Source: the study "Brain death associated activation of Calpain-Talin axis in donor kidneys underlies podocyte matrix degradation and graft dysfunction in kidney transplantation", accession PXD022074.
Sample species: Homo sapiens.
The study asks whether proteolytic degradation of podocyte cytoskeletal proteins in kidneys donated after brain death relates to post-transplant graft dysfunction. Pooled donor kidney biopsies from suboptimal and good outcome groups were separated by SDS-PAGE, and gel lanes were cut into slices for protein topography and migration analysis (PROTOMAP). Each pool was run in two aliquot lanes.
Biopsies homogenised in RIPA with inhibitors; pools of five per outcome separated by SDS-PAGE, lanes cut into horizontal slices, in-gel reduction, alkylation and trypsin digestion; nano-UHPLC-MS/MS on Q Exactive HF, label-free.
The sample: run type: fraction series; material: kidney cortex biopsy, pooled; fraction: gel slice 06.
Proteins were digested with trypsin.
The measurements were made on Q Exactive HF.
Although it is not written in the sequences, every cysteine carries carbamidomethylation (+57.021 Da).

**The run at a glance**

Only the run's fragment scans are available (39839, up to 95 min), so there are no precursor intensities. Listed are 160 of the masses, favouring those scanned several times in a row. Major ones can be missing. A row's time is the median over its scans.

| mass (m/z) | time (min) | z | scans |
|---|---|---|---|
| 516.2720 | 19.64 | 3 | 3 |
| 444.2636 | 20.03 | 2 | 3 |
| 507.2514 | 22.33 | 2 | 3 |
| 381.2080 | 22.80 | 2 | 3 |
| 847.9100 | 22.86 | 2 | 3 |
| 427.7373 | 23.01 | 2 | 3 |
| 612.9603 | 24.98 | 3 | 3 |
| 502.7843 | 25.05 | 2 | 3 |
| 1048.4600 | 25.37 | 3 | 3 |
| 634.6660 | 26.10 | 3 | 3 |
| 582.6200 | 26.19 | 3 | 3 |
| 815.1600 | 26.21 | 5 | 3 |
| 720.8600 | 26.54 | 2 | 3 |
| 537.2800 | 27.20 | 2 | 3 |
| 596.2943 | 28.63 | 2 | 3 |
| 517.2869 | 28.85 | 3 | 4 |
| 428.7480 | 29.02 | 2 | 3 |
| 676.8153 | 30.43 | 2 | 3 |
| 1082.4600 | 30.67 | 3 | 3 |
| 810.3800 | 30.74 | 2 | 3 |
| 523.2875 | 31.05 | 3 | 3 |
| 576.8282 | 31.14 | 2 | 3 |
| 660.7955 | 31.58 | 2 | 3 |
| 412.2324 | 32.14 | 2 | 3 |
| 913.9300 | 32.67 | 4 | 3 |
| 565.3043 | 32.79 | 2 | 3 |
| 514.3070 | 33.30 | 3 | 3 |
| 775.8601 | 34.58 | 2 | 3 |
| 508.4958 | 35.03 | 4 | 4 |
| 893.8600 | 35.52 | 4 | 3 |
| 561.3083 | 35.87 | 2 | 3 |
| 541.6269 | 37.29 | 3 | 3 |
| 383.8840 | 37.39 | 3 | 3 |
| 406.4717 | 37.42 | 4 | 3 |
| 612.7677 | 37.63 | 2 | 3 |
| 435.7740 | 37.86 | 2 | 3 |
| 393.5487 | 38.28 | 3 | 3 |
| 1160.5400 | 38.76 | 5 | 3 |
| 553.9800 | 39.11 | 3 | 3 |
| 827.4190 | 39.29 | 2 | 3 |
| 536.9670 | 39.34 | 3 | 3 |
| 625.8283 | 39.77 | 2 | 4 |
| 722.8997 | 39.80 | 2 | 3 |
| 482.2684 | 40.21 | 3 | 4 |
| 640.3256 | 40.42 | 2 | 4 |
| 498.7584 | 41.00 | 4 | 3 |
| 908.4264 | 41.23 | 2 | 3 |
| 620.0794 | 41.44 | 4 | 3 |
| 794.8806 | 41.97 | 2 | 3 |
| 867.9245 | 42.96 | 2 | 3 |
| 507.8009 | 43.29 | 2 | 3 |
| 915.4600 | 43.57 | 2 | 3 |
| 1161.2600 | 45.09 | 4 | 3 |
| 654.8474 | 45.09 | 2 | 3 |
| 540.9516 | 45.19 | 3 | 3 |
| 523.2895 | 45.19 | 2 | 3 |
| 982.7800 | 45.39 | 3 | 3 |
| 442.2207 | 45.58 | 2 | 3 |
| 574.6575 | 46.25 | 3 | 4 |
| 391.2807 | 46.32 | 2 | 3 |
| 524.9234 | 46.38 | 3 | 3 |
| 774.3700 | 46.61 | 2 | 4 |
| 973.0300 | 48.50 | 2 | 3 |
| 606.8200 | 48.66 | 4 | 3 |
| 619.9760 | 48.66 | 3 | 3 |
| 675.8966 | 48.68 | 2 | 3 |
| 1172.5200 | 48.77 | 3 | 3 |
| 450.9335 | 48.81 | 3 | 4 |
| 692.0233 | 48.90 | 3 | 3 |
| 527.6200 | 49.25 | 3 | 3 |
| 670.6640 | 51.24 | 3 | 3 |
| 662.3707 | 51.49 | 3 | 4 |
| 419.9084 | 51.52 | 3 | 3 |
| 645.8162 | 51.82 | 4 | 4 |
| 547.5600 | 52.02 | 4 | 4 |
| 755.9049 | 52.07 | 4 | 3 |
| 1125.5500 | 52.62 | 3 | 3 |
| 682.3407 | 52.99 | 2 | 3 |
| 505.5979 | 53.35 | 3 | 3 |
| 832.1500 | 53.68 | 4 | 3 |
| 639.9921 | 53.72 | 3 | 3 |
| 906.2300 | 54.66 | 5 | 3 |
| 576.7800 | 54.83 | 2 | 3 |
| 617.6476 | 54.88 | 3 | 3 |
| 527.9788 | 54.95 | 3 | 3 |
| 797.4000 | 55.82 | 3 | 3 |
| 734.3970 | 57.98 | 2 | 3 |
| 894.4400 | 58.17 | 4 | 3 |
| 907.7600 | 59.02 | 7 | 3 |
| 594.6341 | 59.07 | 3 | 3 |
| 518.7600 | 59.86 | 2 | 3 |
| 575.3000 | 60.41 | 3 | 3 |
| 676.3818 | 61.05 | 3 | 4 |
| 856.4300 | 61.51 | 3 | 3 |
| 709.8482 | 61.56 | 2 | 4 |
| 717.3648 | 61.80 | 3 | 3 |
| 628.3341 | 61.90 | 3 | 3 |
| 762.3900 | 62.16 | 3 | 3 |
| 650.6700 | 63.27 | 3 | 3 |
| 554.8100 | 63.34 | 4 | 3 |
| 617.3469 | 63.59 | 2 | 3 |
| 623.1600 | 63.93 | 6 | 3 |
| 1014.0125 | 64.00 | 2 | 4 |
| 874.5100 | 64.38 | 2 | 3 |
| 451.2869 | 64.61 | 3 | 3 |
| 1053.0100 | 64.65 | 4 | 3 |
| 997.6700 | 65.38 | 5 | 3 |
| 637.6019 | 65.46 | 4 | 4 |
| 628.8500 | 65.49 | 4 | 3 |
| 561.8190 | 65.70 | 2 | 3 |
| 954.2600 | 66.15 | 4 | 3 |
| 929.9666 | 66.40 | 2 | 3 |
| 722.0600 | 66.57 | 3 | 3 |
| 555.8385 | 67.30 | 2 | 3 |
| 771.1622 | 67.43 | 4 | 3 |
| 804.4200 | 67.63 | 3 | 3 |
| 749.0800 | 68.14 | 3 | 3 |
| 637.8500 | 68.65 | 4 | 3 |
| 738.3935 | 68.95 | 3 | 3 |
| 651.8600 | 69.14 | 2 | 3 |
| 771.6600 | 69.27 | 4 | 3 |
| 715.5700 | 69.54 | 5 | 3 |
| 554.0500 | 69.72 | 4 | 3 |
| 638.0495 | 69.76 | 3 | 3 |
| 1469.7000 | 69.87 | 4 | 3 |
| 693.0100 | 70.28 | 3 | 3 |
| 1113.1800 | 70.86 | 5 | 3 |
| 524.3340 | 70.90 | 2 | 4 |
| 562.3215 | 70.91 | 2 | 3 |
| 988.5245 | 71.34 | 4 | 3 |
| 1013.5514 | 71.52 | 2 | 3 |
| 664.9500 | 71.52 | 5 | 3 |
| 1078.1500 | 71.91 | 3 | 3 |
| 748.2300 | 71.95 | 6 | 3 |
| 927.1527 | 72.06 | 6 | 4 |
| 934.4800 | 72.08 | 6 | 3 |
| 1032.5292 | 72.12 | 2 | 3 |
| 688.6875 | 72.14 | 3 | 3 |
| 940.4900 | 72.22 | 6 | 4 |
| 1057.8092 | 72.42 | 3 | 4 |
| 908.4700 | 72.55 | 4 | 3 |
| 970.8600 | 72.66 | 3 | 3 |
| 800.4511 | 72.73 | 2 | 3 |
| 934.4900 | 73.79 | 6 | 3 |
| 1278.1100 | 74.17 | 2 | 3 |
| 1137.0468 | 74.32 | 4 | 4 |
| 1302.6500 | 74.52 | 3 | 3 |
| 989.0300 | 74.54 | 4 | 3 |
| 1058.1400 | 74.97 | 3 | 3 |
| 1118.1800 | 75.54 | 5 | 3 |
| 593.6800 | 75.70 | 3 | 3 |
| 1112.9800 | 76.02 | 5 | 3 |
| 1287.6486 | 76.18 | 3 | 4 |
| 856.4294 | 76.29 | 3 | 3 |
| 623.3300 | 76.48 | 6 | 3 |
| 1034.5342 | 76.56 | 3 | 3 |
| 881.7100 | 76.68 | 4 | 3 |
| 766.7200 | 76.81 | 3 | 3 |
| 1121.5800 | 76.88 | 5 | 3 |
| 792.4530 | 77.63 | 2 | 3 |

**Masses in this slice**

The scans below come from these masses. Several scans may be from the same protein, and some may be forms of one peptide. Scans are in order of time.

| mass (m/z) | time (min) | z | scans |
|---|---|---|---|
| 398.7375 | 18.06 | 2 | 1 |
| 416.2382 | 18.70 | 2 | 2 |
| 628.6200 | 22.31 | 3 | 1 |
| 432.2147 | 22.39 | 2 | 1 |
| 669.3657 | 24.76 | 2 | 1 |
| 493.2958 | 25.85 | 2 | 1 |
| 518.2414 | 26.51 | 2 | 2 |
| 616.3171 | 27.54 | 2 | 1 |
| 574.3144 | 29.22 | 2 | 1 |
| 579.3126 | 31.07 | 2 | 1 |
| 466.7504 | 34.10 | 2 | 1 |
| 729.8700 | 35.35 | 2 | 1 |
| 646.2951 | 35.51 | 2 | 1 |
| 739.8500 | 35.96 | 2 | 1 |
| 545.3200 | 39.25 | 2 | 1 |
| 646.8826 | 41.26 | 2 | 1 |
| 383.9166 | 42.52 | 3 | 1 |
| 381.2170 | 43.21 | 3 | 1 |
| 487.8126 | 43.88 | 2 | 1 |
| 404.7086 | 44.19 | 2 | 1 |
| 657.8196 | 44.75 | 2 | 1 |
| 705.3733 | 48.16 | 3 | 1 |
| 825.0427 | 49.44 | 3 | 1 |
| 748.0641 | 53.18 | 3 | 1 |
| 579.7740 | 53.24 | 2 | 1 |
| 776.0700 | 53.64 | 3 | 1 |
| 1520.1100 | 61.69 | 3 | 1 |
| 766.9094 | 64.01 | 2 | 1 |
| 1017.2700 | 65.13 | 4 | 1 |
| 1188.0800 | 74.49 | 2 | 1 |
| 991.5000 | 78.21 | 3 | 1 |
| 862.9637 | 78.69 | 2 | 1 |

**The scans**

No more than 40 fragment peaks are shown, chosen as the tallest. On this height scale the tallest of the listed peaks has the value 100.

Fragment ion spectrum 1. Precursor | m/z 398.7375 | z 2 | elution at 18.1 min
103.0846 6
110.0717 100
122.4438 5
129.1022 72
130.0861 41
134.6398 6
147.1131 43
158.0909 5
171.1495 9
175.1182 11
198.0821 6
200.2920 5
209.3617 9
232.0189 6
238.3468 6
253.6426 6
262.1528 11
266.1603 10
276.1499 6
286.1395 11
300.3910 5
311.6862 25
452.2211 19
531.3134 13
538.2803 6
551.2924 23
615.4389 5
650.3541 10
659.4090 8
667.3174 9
Fragment matches: Imm-H (110.0717); y1-H2O (129.1022); y1-NH3 (130.0861); y1 (147.1131); b2 (266.1603); b5++ (276.1499); int ADV (286.1395); b4 (452.2211); y5 (531.3134); b5 (551.2924); b6 (650.3541); y6 (659.4090)
Top hit: HKADVVK [near certain, 98%]

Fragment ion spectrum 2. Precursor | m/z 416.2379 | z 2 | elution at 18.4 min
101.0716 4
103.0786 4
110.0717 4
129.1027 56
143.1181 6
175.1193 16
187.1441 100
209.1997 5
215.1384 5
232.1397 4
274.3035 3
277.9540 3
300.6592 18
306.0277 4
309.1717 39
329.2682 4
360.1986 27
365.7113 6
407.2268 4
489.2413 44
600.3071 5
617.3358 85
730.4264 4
Fragment matches: Imm-Q (101.0716); y1 (175.1193); a2 (187.1441); b2 (215.1384); y2 (232.1397); y5-NH3++ (300.6592); y5++ (309.1717); y3 (360.1986); y6++ (365.7113); precursor-H2O++ (407.2268); y4 (489.2413); y5-NH3 (600.3071); y5 (617.3358); y6 (730.4264)
Top hit: TLKEQGR [near certain, 99%]

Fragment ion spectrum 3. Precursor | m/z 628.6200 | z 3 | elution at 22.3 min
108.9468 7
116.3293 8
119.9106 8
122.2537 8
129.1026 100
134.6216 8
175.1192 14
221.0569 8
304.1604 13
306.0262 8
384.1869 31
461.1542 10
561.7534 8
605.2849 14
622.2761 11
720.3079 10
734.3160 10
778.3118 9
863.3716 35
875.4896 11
Fragment matches: y1 (175.1192); y2 (304.1604); y9++ (561.7534); y5 (605.2849); precursor-H2O+++ (622.2761); y12++ (720.3079); y6 (734.3160); y7 (863.3716)
Top hit: EGKESTEMKEETAEER picked at isotope +1 [very likely, 90%]

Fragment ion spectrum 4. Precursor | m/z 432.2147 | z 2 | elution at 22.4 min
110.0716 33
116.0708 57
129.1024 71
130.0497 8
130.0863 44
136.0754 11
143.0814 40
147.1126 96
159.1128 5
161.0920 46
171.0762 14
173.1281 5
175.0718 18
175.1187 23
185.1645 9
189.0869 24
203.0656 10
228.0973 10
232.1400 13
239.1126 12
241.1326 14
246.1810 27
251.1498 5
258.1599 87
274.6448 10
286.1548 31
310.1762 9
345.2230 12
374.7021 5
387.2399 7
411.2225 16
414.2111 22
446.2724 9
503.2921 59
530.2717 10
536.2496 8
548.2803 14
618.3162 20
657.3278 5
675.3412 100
Fragment matches: a2 (161.0920); b2-H2O (171.0762); y1 (175.1187); b2 (189.0869); b3-H2O (228.0973); y2 (232.1400); y3 (345.2230); y4 (446.2724); y5 (503.2921); y6 (618.3162); y7-H2O (657.3278); y7 (675.3412)
Top hit: STGDGTLGR [near certain, 99%]

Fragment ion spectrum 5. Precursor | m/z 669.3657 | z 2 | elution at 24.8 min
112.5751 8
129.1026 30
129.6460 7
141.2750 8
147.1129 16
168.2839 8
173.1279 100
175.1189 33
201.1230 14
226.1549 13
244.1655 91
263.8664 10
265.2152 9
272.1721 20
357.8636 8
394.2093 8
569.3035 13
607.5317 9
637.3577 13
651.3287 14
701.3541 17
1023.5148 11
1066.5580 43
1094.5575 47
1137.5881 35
Fragment matches: y1-H2O (129.1026); y1 (147.1129); a2 (173.1279); b2 (201.1230); y2-H2O (226.1549); y2 (244.1655); int PPQA (394.2093); y10++ (569.3035); y6 (637.3577); b6 (701.3541); b9 (1023.5148); a10 (1066.5580); b10 (1094.5575); y10 (1137.5881)
Top hit: SISEQRPPQAPK [very likely, 90%]

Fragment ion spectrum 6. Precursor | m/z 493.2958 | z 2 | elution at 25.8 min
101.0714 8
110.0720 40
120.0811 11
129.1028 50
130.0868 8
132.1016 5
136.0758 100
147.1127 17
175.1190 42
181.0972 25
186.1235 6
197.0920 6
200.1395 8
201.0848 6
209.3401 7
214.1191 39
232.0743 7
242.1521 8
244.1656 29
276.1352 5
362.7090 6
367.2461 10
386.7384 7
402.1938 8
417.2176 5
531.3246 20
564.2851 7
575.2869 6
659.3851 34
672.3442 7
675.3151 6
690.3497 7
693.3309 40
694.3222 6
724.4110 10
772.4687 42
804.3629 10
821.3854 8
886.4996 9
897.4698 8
Fragment matches: Imm-Q (101.0714); y1 (175.1190); a2 (186.1235); b2-NH3 (197.0920); b2 (214.1191); y6++ (386.7384); y4 (531.3246); y5 (659.3851); y6 (772.4687)
Top hit: VNLQEVKR [near certain, 99%]

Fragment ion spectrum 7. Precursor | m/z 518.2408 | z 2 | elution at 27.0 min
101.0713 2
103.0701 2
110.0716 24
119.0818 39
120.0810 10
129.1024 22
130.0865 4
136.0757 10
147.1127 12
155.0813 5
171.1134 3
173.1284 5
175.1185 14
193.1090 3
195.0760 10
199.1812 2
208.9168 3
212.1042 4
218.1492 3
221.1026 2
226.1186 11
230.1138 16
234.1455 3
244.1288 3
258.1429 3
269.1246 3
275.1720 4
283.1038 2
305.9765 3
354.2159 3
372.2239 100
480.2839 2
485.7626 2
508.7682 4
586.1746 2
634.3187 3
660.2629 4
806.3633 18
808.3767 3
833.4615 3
Fragment matches: Imm-Q (101.0713); Imm-F (120.0810); y1-H2O (129.1024); y1-NH3 (130.0865); y1 (147.1127); int PG (155.0813); b2-H2O (212.1042); y2 (218.1492); int PGA (226.1186); b2 (230.1138); y5++ (244.1288); y3-NH3 (258.1429); b3-H2O (269.1246); y3 (275.1720); y4-H2O (354.2159); y4 (372.2239); y6 (634.3187); y8 (806.3633)
Top hit: TQGDFDPGAK [near certain, 99%]

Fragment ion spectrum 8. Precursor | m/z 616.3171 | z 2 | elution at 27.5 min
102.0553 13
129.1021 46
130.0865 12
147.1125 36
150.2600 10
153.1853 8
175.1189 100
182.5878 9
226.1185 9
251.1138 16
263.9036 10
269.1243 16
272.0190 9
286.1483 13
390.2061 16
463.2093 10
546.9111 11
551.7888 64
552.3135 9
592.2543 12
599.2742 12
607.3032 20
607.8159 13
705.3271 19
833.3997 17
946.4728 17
Fragment matches: a1 (102.0553); y1 (175.1189); b2-NH3 (269.1243); b2 (286.1483); y3 (463.2093); y8++ (551.7888); y4 (592.2543); precursor-H2O++ (607.3032); y5 (705.3271); y6 (833.3997); y7 (946.4728)
Top hit: ERLQLECQR [near certain, 99%]

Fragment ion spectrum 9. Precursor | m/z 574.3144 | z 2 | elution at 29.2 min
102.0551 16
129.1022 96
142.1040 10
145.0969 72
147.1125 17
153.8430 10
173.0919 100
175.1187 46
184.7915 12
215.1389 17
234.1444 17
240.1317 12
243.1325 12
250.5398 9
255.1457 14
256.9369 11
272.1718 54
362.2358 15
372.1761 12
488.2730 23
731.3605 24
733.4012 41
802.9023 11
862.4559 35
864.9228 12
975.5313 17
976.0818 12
Fragment matches: Imm-E (102.0551); y1-H2O (129.1022); a2 (145.0969); y1 (147.1125); b2 (173.0919); int LE-CO (215.1389); y2 (234.1444); int LE (243.1325); y3 (362.2358); int LEE (372.1761); y8++ (488.2730); y6 (733.4012); y7 (862.4559); y8 (975.5313)
Top hit: TALEEEIKSK [near certain, 99%]

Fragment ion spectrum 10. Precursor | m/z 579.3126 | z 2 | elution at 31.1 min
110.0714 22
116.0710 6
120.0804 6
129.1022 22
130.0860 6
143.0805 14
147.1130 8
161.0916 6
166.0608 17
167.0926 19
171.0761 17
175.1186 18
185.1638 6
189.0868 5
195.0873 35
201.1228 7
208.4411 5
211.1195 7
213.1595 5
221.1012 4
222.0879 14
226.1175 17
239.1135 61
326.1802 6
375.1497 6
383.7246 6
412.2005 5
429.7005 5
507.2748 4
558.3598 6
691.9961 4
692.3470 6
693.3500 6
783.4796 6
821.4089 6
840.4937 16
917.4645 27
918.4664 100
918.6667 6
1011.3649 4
Fragment matches: y1-H2O (129.1022); y1-NH3 (130.0860); y1 (147.1130); a2 (161.0916); b2-H2O (171.0761); b2 (189.0868); b4 (375.1497); y8-NH3++ (383.7246); y6 (558.3598); y8 (783.4796); y9 (840.4937)
Top hit: STEGPQGAVAIK [very likely, 90%]

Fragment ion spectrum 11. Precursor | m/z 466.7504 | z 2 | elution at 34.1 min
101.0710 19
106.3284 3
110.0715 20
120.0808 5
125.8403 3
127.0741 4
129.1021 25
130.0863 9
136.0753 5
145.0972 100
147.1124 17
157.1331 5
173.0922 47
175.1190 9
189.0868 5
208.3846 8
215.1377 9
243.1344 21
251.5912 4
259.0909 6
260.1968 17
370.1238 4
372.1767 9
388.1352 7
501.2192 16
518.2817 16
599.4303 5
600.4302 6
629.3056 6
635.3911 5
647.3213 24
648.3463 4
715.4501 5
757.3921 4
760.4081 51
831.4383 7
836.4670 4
Compared with scan 9, the neutral mass is about 215.13 Da lighter. Recurring here: that scan's b2 and y1. Moved by the same mass: scan 9's y6 to 518.2817 (y4 here), y7 to 647.3213 (y5 here), y8 to 760.4081 (y6 here).
Fragment matches: y1-H2O (129.1021); y1-NH3 (130.0863); a2 (145.0972); y1 (147.1124); b2 (173.0922); int LE-CO (215.1377); int LE (243.1344); int EE (259.0909); y2 (260.1968); int EEE-H2O (370.1238); int LEE (372.1767); int EEE (388.1352); int LEEE (501.2192); y4 (518.2817); y5 (647.3213); y6 (760.4081); y7 (831.4383)
Top hit: TALEEEIK [near certain, 99%]

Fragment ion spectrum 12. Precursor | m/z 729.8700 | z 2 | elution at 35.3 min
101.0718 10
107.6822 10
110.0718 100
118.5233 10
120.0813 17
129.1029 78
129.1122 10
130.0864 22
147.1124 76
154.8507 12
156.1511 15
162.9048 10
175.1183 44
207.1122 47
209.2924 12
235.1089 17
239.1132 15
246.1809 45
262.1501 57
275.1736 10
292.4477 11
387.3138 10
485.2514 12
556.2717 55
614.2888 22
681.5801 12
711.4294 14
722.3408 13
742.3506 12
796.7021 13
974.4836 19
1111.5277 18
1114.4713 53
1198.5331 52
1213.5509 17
Fragment matches: Imm-Q (101.0718); Imm-H (110.0718); Imm-F (120.0813); y1-H2O (129.1029); y1-NH3 (130.0864); y1 (147.1124); a2 (207.1122); b2 (235.1089); y2 (246.1809); b4 (485.2514); y9++ (556.2717); b5 (614.2888); b6 (742.3506); y8 (974.4836); y9 (1111.5277); b9 (1114.4713); b10 (1213.5509)
Top hit: SFLHEQEENVVK [very likely, 90%]

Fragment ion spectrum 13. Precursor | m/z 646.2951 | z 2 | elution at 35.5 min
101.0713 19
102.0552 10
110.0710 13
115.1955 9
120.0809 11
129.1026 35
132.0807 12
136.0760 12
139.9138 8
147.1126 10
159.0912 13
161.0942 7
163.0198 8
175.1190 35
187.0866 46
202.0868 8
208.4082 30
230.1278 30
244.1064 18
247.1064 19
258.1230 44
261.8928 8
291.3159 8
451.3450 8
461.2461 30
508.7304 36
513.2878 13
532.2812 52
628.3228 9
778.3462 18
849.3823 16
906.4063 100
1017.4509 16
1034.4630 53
Fragment matches: Imm-Q (101.0713); Imm-W (159.0912); y1 (175.1190); a2 (230.1278); b2 (258.1230); y5 (461.2461); y11-H2O++ (508.7304); y6 (532.2812); y8 (778.3462); y9 (849.3823); y10 (906.4063); y11 (1034.4630)
Top hit: AWQGAMDAGAASR [near certain, 99%]

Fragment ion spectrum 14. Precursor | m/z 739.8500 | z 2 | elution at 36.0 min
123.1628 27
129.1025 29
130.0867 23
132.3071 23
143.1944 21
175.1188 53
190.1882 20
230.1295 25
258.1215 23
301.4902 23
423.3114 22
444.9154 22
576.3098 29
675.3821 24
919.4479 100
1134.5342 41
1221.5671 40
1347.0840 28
Fragment matches: y1 (175.1188); a2 (230.1295); b2 (258.1215); y5 (576.3098); y6 (675.3821); y8 (919.4479); y10 (1134.5342); y11 (1221.5671)
Top hit: AWSSQDEVSTNVR [near certain, 99%]

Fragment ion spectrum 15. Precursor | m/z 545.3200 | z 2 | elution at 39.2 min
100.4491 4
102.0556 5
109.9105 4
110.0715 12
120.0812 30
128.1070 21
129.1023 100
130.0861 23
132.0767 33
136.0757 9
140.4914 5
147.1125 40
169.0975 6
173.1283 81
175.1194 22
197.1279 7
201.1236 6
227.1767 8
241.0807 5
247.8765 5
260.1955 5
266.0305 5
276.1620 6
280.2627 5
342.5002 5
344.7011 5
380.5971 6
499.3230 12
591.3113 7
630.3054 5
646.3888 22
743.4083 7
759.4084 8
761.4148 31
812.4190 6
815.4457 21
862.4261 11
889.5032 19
Fragment matches: Imm-F (120.0812); y1-H2O (129.1023); y1-NH3 (130.0861); y1 (147.1125); int PA (169.0975); a2 (173.1283); b2 (201.1236); y2 (260.1955); y5 (499.3230); b5 (591.3113); y6 (646.3888); y7-H2O (743.4083); b7 (759.4084); y7 (761.4148); b8-H2O (812.4190); y8 (889.5032)
Top hit: SIKDFPAALK [near certain, 99%]

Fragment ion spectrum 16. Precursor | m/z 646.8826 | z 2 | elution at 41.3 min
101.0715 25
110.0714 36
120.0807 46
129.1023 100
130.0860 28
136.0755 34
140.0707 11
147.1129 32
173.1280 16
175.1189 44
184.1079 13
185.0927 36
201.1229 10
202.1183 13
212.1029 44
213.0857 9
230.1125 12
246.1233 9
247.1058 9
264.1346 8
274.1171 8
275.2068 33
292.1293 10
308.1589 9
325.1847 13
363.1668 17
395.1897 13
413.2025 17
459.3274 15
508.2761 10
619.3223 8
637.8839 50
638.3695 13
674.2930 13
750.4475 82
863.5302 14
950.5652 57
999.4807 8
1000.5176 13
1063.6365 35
Fragment matches: a1 (101.0715); y1-H2O (129.1023); y1-NH3 (130.0860); Imm-Y (136.0755); y1 (147.1129); int LS-CO (173.1280); int LS (201.1229); a2 (202.1183); b2-H2O (212.1029); b2-NH3 (213.0857); b2 (230.1125); int YQ-CO (264.1346); y2 (275.2068); int YQ (292.1293); b3-H2O (325.1847); int YQA (363.1668); b4-NH3 (413.2025); y4 (459.3274); precursor-NH3++ (638.3695); y6 (750.4475); y7 (863.5302); y8 (950.5652)
Top hit: QTLSIYQALKK [near certain, 99%]

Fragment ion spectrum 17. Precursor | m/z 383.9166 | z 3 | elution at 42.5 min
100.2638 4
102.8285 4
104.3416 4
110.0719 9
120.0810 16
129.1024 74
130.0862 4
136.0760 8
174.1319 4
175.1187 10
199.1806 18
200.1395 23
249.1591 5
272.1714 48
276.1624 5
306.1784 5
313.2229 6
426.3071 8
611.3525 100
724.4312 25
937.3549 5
Fragment matches: y1 (175.1187); a2 (199.1806); int AK (200.1395); y2 (272.1714); y5++ (306.1784); int LAK (313.2229); b4 (426.3071); y5 (611.3525); y6 (724.4312)
Top hit: ILAKLPIEPR [very likely, 90%]

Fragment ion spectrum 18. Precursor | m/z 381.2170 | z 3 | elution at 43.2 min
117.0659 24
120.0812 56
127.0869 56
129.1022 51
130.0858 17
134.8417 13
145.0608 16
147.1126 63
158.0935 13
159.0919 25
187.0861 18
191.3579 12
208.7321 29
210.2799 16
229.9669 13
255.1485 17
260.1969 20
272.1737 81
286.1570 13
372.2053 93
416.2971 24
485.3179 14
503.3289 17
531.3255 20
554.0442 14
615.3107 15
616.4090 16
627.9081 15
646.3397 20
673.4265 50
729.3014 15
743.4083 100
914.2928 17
Fragment matches: y1-H2O (129.1022); y1-NH3 (130.0858); y1 (147.1126); Imm-W (159.0919); b2 (286.1570); y6++ (372.2053); y3 (416.2971); y4 (531.3255); y5 (646.3397); y6 (743.4083)
Top hit: VWIPDDLRK [near certain, 99%]

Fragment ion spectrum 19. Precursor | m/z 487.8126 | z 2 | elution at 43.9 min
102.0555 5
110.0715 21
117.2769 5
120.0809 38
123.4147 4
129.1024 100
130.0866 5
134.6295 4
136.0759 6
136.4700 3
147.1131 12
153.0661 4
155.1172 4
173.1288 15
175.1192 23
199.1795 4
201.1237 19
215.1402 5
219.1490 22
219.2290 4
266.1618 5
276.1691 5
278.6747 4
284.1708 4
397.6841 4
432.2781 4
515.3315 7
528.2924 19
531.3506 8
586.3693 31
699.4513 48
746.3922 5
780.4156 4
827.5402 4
Fragment matches: Imm-F (120.0809); y1 (175.1192); b2 (276.1691); b5-NH3++ (278.6747); y4 (515.3315); y5 (586.3693); y6 (699.4513); y7 (827.5402)
Top hit: FKLALINR [near certain, 99%]

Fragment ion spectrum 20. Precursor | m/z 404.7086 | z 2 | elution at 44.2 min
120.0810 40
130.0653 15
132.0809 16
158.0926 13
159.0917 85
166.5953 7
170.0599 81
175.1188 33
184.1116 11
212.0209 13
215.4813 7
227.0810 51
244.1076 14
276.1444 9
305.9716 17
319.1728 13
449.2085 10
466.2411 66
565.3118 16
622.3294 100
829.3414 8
Fragment matches: Imm-F (120.0810); y1-NH3 (158.0926); Imm-W (159.0917); y1 (175.1188); b2 (244.1076); y3 (319.1728); y4 (466.2411); y5 (565.3118); y6 (622.3294)
Top hit: WGVFSGR [near certain, 99%]

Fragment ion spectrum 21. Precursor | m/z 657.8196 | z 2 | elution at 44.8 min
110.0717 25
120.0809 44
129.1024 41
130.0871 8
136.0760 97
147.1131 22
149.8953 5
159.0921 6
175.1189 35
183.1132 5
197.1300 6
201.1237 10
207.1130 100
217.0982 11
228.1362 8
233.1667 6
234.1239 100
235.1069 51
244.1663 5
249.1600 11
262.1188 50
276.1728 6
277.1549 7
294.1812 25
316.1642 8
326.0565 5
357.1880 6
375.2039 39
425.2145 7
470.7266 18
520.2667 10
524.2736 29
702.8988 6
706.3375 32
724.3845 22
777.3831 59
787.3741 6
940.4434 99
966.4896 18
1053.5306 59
Fragment matches: Imm-F (120.0809); Imm-Y (136.0760); Imm-W (159.0921); y1 (175.1189); int YA-CO (207.1130); a2 (234.1239); int YA (235.1069); int LY-CO (249.1600); b2 (262.1188); int LY (277.1549); b3-H2O (357.1880); b3 (375.2039); y7++ (470.7266); y4 (520.2667); y6 (777.3831); y7 (940.4434); y8 (1053.5306)
Top hit: NFLYAWCGKR [very likely, 90%]

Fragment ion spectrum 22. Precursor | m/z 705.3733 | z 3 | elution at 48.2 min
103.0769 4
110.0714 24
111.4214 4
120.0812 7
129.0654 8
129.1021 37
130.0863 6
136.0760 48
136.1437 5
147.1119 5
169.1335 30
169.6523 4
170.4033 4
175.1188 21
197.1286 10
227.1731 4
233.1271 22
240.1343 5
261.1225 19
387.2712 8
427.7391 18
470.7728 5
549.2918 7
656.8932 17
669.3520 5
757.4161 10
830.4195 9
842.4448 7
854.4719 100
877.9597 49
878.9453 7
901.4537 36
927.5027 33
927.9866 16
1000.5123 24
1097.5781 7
Fragment matches: int AG (129.0654); Imm-Y (136.0760); int PV-CO (169.1335); y1 (175.1188); int PV (197.1286); a2 (233.1271); b2 (261.1225); y3 (387.2712); y8++ (427.7391); y7 (757.4161); y15++ (842.4448); y8 (854.4719); y16++ (877.9597); y17++ (927.5027); b9-NH3 (1000.5123)
Top hit: YPVAGYRPLQDPPSADLVR [very likely, 90%]

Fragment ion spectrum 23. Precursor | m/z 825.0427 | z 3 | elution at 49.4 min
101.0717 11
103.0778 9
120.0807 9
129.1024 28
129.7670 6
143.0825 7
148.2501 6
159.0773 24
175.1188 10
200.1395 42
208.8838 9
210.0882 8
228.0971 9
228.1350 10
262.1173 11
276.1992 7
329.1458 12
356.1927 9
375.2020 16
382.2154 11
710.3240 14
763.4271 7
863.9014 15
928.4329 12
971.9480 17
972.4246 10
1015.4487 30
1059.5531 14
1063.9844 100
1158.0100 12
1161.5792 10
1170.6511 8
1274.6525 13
Fragment matches: Imm-Q (101.0717); Imm-F (120.0807); b2 (159.0773); y1 (175.1188); b3-H2O (228.0971); b4-H2O (329.1458); y6++ (382.2154); y6 (763.4271); y14++ (863.9014); y15++ (928.4329); y16++ (971.9480); y17++ (1015.4487); y18++ (1063.9844); y20++ (1158.0100)
Top hit: ASSTPSSETQEEFVDDFRVGER [very likely, 90%]

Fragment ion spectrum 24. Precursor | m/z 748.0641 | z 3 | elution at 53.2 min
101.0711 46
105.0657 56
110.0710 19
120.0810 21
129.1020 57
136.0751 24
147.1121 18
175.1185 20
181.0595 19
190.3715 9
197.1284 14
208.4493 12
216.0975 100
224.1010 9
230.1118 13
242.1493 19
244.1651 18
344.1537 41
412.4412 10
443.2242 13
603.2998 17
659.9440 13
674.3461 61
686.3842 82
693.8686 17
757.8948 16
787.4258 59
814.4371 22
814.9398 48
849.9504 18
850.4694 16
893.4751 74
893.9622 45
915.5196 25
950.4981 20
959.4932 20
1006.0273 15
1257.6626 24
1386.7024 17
Fragment matches: Imm-Q (101.0711); y1 (175.1185); b2 (216.0975); int QL (242.1493); b3 (344.1537); y5 (603.2998); y6 (674.3461); y12++ (693.8686); y13++ (757.8948); y7 (787.4258); y14++ (814.4371); y15++ (849.9504); y16++ (893.4751); y8 (915.5196); b18++ (1006.0273); y11 (1257.6626); y12 (1386.7024)
Top hit: SQQLSALQEENVKLAEELGR [near certain, 99%]

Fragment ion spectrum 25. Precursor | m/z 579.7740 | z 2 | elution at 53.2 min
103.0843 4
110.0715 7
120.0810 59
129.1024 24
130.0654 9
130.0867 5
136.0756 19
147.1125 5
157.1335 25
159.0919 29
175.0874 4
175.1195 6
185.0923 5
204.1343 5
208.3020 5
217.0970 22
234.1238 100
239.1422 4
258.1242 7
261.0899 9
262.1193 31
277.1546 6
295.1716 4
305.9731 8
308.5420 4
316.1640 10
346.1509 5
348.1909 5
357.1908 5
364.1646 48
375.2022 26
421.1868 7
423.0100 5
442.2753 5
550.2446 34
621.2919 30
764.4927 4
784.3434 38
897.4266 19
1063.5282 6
Compared with scan 21, the neutral mass is about 156.09 Da lighter. The peaks in common include scan 21's b2 and b3. Shifted by that mass: that scan's y7 to 784.3434 (y6 here), y8 to 897.4266 (y7 here).
Fragment matches: Imm-F (120.0810); y1-H2O (129.1024); y1-NH3 (130.0867); Imm-Y (136.0756); y1 (147.1125); Imm-W (159.0919); y2 (204.1343); a2 (234.1238); int AW (258.1242); b2 (262.1193); int LY (277.1546); y3-H2O (346.1509); int LYA (348.1909); b3-H2O (357.1908); y3 (364.1646); b3 (375.2022); int YAW (421.1868); y4 (550.2446); y6 (784.3434); y7 (897.4266)
Top hit: NFLYAWCGK [near certain, 99%]

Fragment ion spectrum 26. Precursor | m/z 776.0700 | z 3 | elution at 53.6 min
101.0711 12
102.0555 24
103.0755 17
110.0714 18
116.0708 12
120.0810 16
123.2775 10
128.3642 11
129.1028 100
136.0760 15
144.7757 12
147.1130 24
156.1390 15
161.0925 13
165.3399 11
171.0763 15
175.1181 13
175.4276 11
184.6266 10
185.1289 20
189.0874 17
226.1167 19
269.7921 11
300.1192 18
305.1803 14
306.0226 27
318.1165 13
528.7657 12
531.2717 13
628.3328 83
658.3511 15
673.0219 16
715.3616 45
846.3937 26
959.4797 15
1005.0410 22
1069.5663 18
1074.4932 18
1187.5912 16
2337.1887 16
Fragment matches: Imm-Q (101.0711); Imm-E (102.0555); y1-H2O (129.1028); y1 (147.1130); a2 (161.0925); b2-H2O (171.0763); int AI (185.1289); b2 (189.0874); int PQ (226.1167); b3-H2O (300.1192); y3 (305.1803); y10-H2O++ (528.7657); y5 (531.2717); y6 (628.3328); y12++ (658.3511); y7 (715.3616); y8 (846.3937); y9 (959.4797); y20++ (1005.0410); y21++ (1069.5663); y10 (1074.4932); y11 (1187.5912)
Top hit: STEGPQGAVAIKLDLMSPPESAK [near certain, 99%]

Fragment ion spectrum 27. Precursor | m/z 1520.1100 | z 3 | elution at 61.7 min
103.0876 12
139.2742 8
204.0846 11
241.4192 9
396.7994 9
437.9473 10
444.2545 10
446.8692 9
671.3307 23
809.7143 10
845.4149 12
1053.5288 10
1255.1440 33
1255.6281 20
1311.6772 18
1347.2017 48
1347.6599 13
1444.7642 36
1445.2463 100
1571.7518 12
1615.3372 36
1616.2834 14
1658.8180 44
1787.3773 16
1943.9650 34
Fragment matches: no assignments
Top hit: no reliable match

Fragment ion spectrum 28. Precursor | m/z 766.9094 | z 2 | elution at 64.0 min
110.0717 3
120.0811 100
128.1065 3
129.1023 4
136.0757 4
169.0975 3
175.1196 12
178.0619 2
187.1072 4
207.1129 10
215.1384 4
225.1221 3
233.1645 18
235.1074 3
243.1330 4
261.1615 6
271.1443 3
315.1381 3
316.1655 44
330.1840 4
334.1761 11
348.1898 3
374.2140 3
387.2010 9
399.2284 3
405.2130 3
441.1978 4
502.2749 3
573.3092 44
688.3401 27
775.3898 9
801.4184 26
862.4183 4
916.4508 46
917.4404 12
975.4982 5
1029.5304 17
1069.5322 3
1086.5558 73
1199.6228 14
Fragment matches: Imm-F (120.0811); b2-H2O (169.0975); y1 (175.1196); b2 (187.1072); int SF-CO (207.1129); int FL-CO (233.1645); int SF (235.1074); int FL (261.1615); b3-H2O (316.1655); b3 (334.1761); int SFL (348.1898); y3 (374.2140); int SFLG (405.2130); y4 (502.2749); y5 (573.3092); y6 (688.3401); y7 (801.4184); y8 (916.4508); y9 (1029.5304); y10-NH3 (1069.5322); y10 (1086.5558); y11 (1199.6228)
Top hit: VSFLGLDLDAQQAR [near certain, 99%]

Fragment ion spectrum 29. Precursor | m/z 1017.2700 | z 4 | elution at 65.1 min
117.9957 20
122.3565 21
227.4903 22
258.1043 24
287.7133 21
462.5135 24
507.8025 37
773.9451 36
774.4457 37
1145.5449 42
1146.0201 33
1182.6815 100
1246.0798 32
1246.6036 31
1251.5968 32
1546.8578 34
Fragment matches: y9++ (507.8025); y15++ (773.9451); y15++ isotope (774.4457); b19++ (1145.5449); y11 (1182.6815); b21-NH3++ (1251.5968)
Top hit: RVEDESLDNTWLNRTDTMIQTPGPLPAPQLTSTVLR picked at isotope +1 [long shot, 35%] / RVEDESLDN(+0.98)TWLNRTDTMIQTPGPLPAPQLTSTVLR [long shot, 10%] / RVEDESLDNTWLN(+0.98)RTDTMIQTPGPLPAPQLTSTVLR [long shot, 10%]

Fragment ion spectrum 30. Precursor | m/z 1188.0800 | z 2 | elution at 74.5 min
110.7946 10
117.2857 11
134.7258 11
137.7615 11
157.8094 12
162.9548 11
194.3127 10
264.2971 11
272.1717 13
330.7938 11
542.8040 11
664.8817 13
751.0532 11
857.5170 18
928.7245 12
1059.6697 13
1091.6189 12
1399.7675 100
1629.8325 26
Fragment matches: y2 (272.1717); y7 (857.5170); y11 (1399.7675); y13 (1629.8325)
Top hit: MDEQELTEPVWCPYLLVPR [toss-up, 60%]

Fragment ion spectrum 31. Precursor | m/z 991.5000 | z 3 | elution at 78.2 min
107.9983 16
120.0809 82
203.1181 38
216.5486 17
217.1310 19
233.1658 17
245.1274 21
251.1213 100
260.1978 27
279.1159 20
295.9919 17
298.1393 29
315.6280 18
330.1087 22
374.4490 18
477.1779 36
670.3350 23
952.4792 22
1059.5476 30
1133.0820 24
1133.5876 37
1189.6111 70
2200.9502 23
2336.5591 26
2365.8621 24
Fragment matches: Imm-F (120.0809); a2 (251.1213); y2 (260.1978); b2 (279.1159); b4-H2O (477.1779); y15++ (952.4792); y17++ (1059.5476); y18++ (1133.0820); y18++ isotope (1133.5876)
Top hit: FMDTVIFTLYNYASNQREEYLLLK picked at isotope +1 [very likely, 90%]

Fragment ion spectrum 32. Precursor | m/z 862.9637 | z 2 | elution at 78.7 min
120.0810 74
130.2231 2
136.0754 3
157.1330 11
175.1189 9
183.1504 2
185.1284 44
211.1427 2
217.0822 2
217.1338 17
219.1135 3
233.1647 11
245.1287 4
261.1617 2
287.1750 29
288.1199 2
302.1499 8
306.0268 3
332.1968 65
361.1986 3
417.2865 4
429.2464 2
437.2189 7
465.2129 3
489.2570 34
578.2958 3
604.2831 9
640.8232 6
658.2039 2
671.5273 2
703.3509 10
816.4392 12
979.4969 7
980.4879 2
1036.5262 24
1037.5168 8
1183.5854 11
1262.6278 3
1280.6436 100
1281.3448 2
Fragment matches: Imm-F (120.0810); Imm-Y (136.0754); a2 (157.1330); y1 (175.1189); int LP-CO (183.1504); b2 (185.1284); int LP (211.1427); int PF-CO (217.1338); int AF (219.1135); int FL-CO (233.1647); int PF (245.1287); int FL (261.1617); int PFG (302.1499); b3 (332.1968); y2 (361.1986); int AFLP (429.2464); int PFGY (465.2129); y3 (489.2570); int PFGYL (578.2958); y4 (604.2831); y10++ (640.8232); y5 (703.3509); y6 (816.4392); y7 (979.4969); y8 (1036.5262); y9 (1183.5854); y10-H2O (1262.6278); y10 (1280.6436)
Top hit: IAFLPFGYLVDQWR [near certain, 99%]

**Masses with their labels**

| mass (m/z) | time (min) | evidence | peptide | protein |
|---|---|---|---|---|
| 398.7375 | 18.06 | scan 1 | HKADVVK | WDR11 |
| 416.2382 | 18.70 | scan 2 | TLKEQGR | IARS1 |
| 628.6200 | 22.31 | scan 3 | EGKESTEMKEETAEER picked at isotope +1 | RNF123 |
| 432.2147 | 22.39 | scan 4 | STGDGTLGR | LRRFIP1 |
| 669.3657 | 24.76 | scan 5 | SISEQRPPQAPK | NHSL3 |
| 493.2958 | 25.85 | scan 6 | VNLQEVKR | WDR11 |
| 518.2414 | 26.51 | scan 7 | TQGDFDPGAK | ACE |
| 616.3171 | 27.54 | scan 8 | ERLQLECQR | SAFB2 |
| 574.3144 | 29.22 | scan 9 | TALEEEIKSK | IQGAP2 |
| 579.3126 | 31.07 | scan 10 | STEGPQGAVAIK | SLC36A2 |
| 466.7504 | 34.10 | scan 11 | TALEEEIK | IQGAP2 |
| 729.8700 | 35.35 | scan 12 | SFLHEQEENVVK | IQGAP2 |
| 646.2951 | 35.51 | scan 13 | AWQGAMDAGAASR | SAFB2 |
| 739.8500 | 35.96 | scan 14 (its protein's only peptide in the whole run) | AWSSQDEVSTNVR | PLEKHG3 (rests on one peptide) |
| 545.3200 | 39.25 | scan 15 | SIKDFPAALK | SLCO4C1 |
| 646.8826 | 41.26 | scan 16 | QTLSIYQALKK | PLEC |
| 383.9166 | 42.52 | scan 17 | ILAKLPIEPR | DHX9 |
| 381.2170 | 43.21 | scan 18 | VWIPDDLRK | PEX1 |
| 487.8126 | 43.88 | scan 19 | FKLALINR | COPA |
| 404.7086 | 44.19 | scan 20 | WGVFSGR | ACE |
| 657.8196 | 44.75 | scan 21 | NFLYAWCGKR | DHX9 |
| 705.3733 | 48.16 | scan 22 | YPVAGYRPLQDPPSADLVR | RNF123 |
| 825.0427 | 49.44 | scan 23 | ASSTPSSETQEEFVDDFRVGER | CLIP1 |
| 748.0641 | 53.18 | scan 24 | SQQLSALQEENVKLAEELGR | CLIP1 |
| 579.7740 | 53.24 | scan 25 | NFLYAWCGK | DHX9 |
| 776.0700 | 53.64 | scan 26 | STEGPQGAVAIKLDLMSPPESAK | SLC36A2 |
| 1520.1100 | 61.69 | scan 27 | unknown | - |
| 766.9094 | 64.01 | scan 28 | VSFLGLDLDAQQAR | ACE |
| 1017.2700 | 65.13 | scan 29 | RVEDESLDNTWLNRTDTMIQTPGPLPAPQLTSTVLR picked at isotope +1 (only a guess) | STAG1, if the peptide is right |
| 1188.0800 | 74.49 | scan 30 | MDEQELTEPVWCPYLLVPR (uncertain) | WDR11, if the peptide is right |
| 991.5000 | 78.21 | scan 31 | FMDTVIFTLYNYASNQREEYLLLK picked at isotope +1 | IQGAP2 |
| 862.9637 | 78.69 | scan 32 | IAFLPFGYLVDQWR | ACE |

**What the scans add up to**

- Scans 1 and 6: 2 peptides of WD repeat-containing protein 11 (WDR11, Q9BZH6). These scans cover residues 60-66 and 984-991 of its 1224 residues. Scan 30 may belong here too.
- Scans 3 and 22: 2 peptides of E3 ubiquitin-protein ligase RNF123 (RNF123, Q5XPI4). These scans cover residues 256-274 and 465-480 of its 1314 residues.
- Scans 7, 20, 28 and 32: 4 peptides of Angiotensin-converting enzyme (ACE, P12821). These scans cover residues 462-482, 1107-1116 and 1243-1256 of its 1306 residues.
- Scans 8 and 13: 2 peptides of Scaffold attachment factor B2 (SAFB2, Q14151). These scans cover residues 666-674 and 861-873 of its 953 residues.
- Scans 9, 11, 12 and 31: 4 peptides of Ras GTPase-activating-like protein IQGAP2 (IQGAP2, Q13576). These scans cover residues 685-696, 914-937 and 941-950 of its 1575 residues.
- Scans 10 and 26: 2 peptides of Proton-coupled amino acid transporter 2 (SLC36A2, Q495M3). These scans cover residues 6-28 of its 483 residues.
- Scans 17, 21 and 25: 3 peptides of ATP-dependent RNA helicase A (DHX9, Q08211). These scans cover residues 6-15 and 854-863 of its 1270 residues.
- Scans 23 and 24: 2 peptides of CAP-Gly domain-containing linker protein 1 (CLIP1, P30622). These scans cover residues 42-63 and 1169-1188 of its 1438 residues.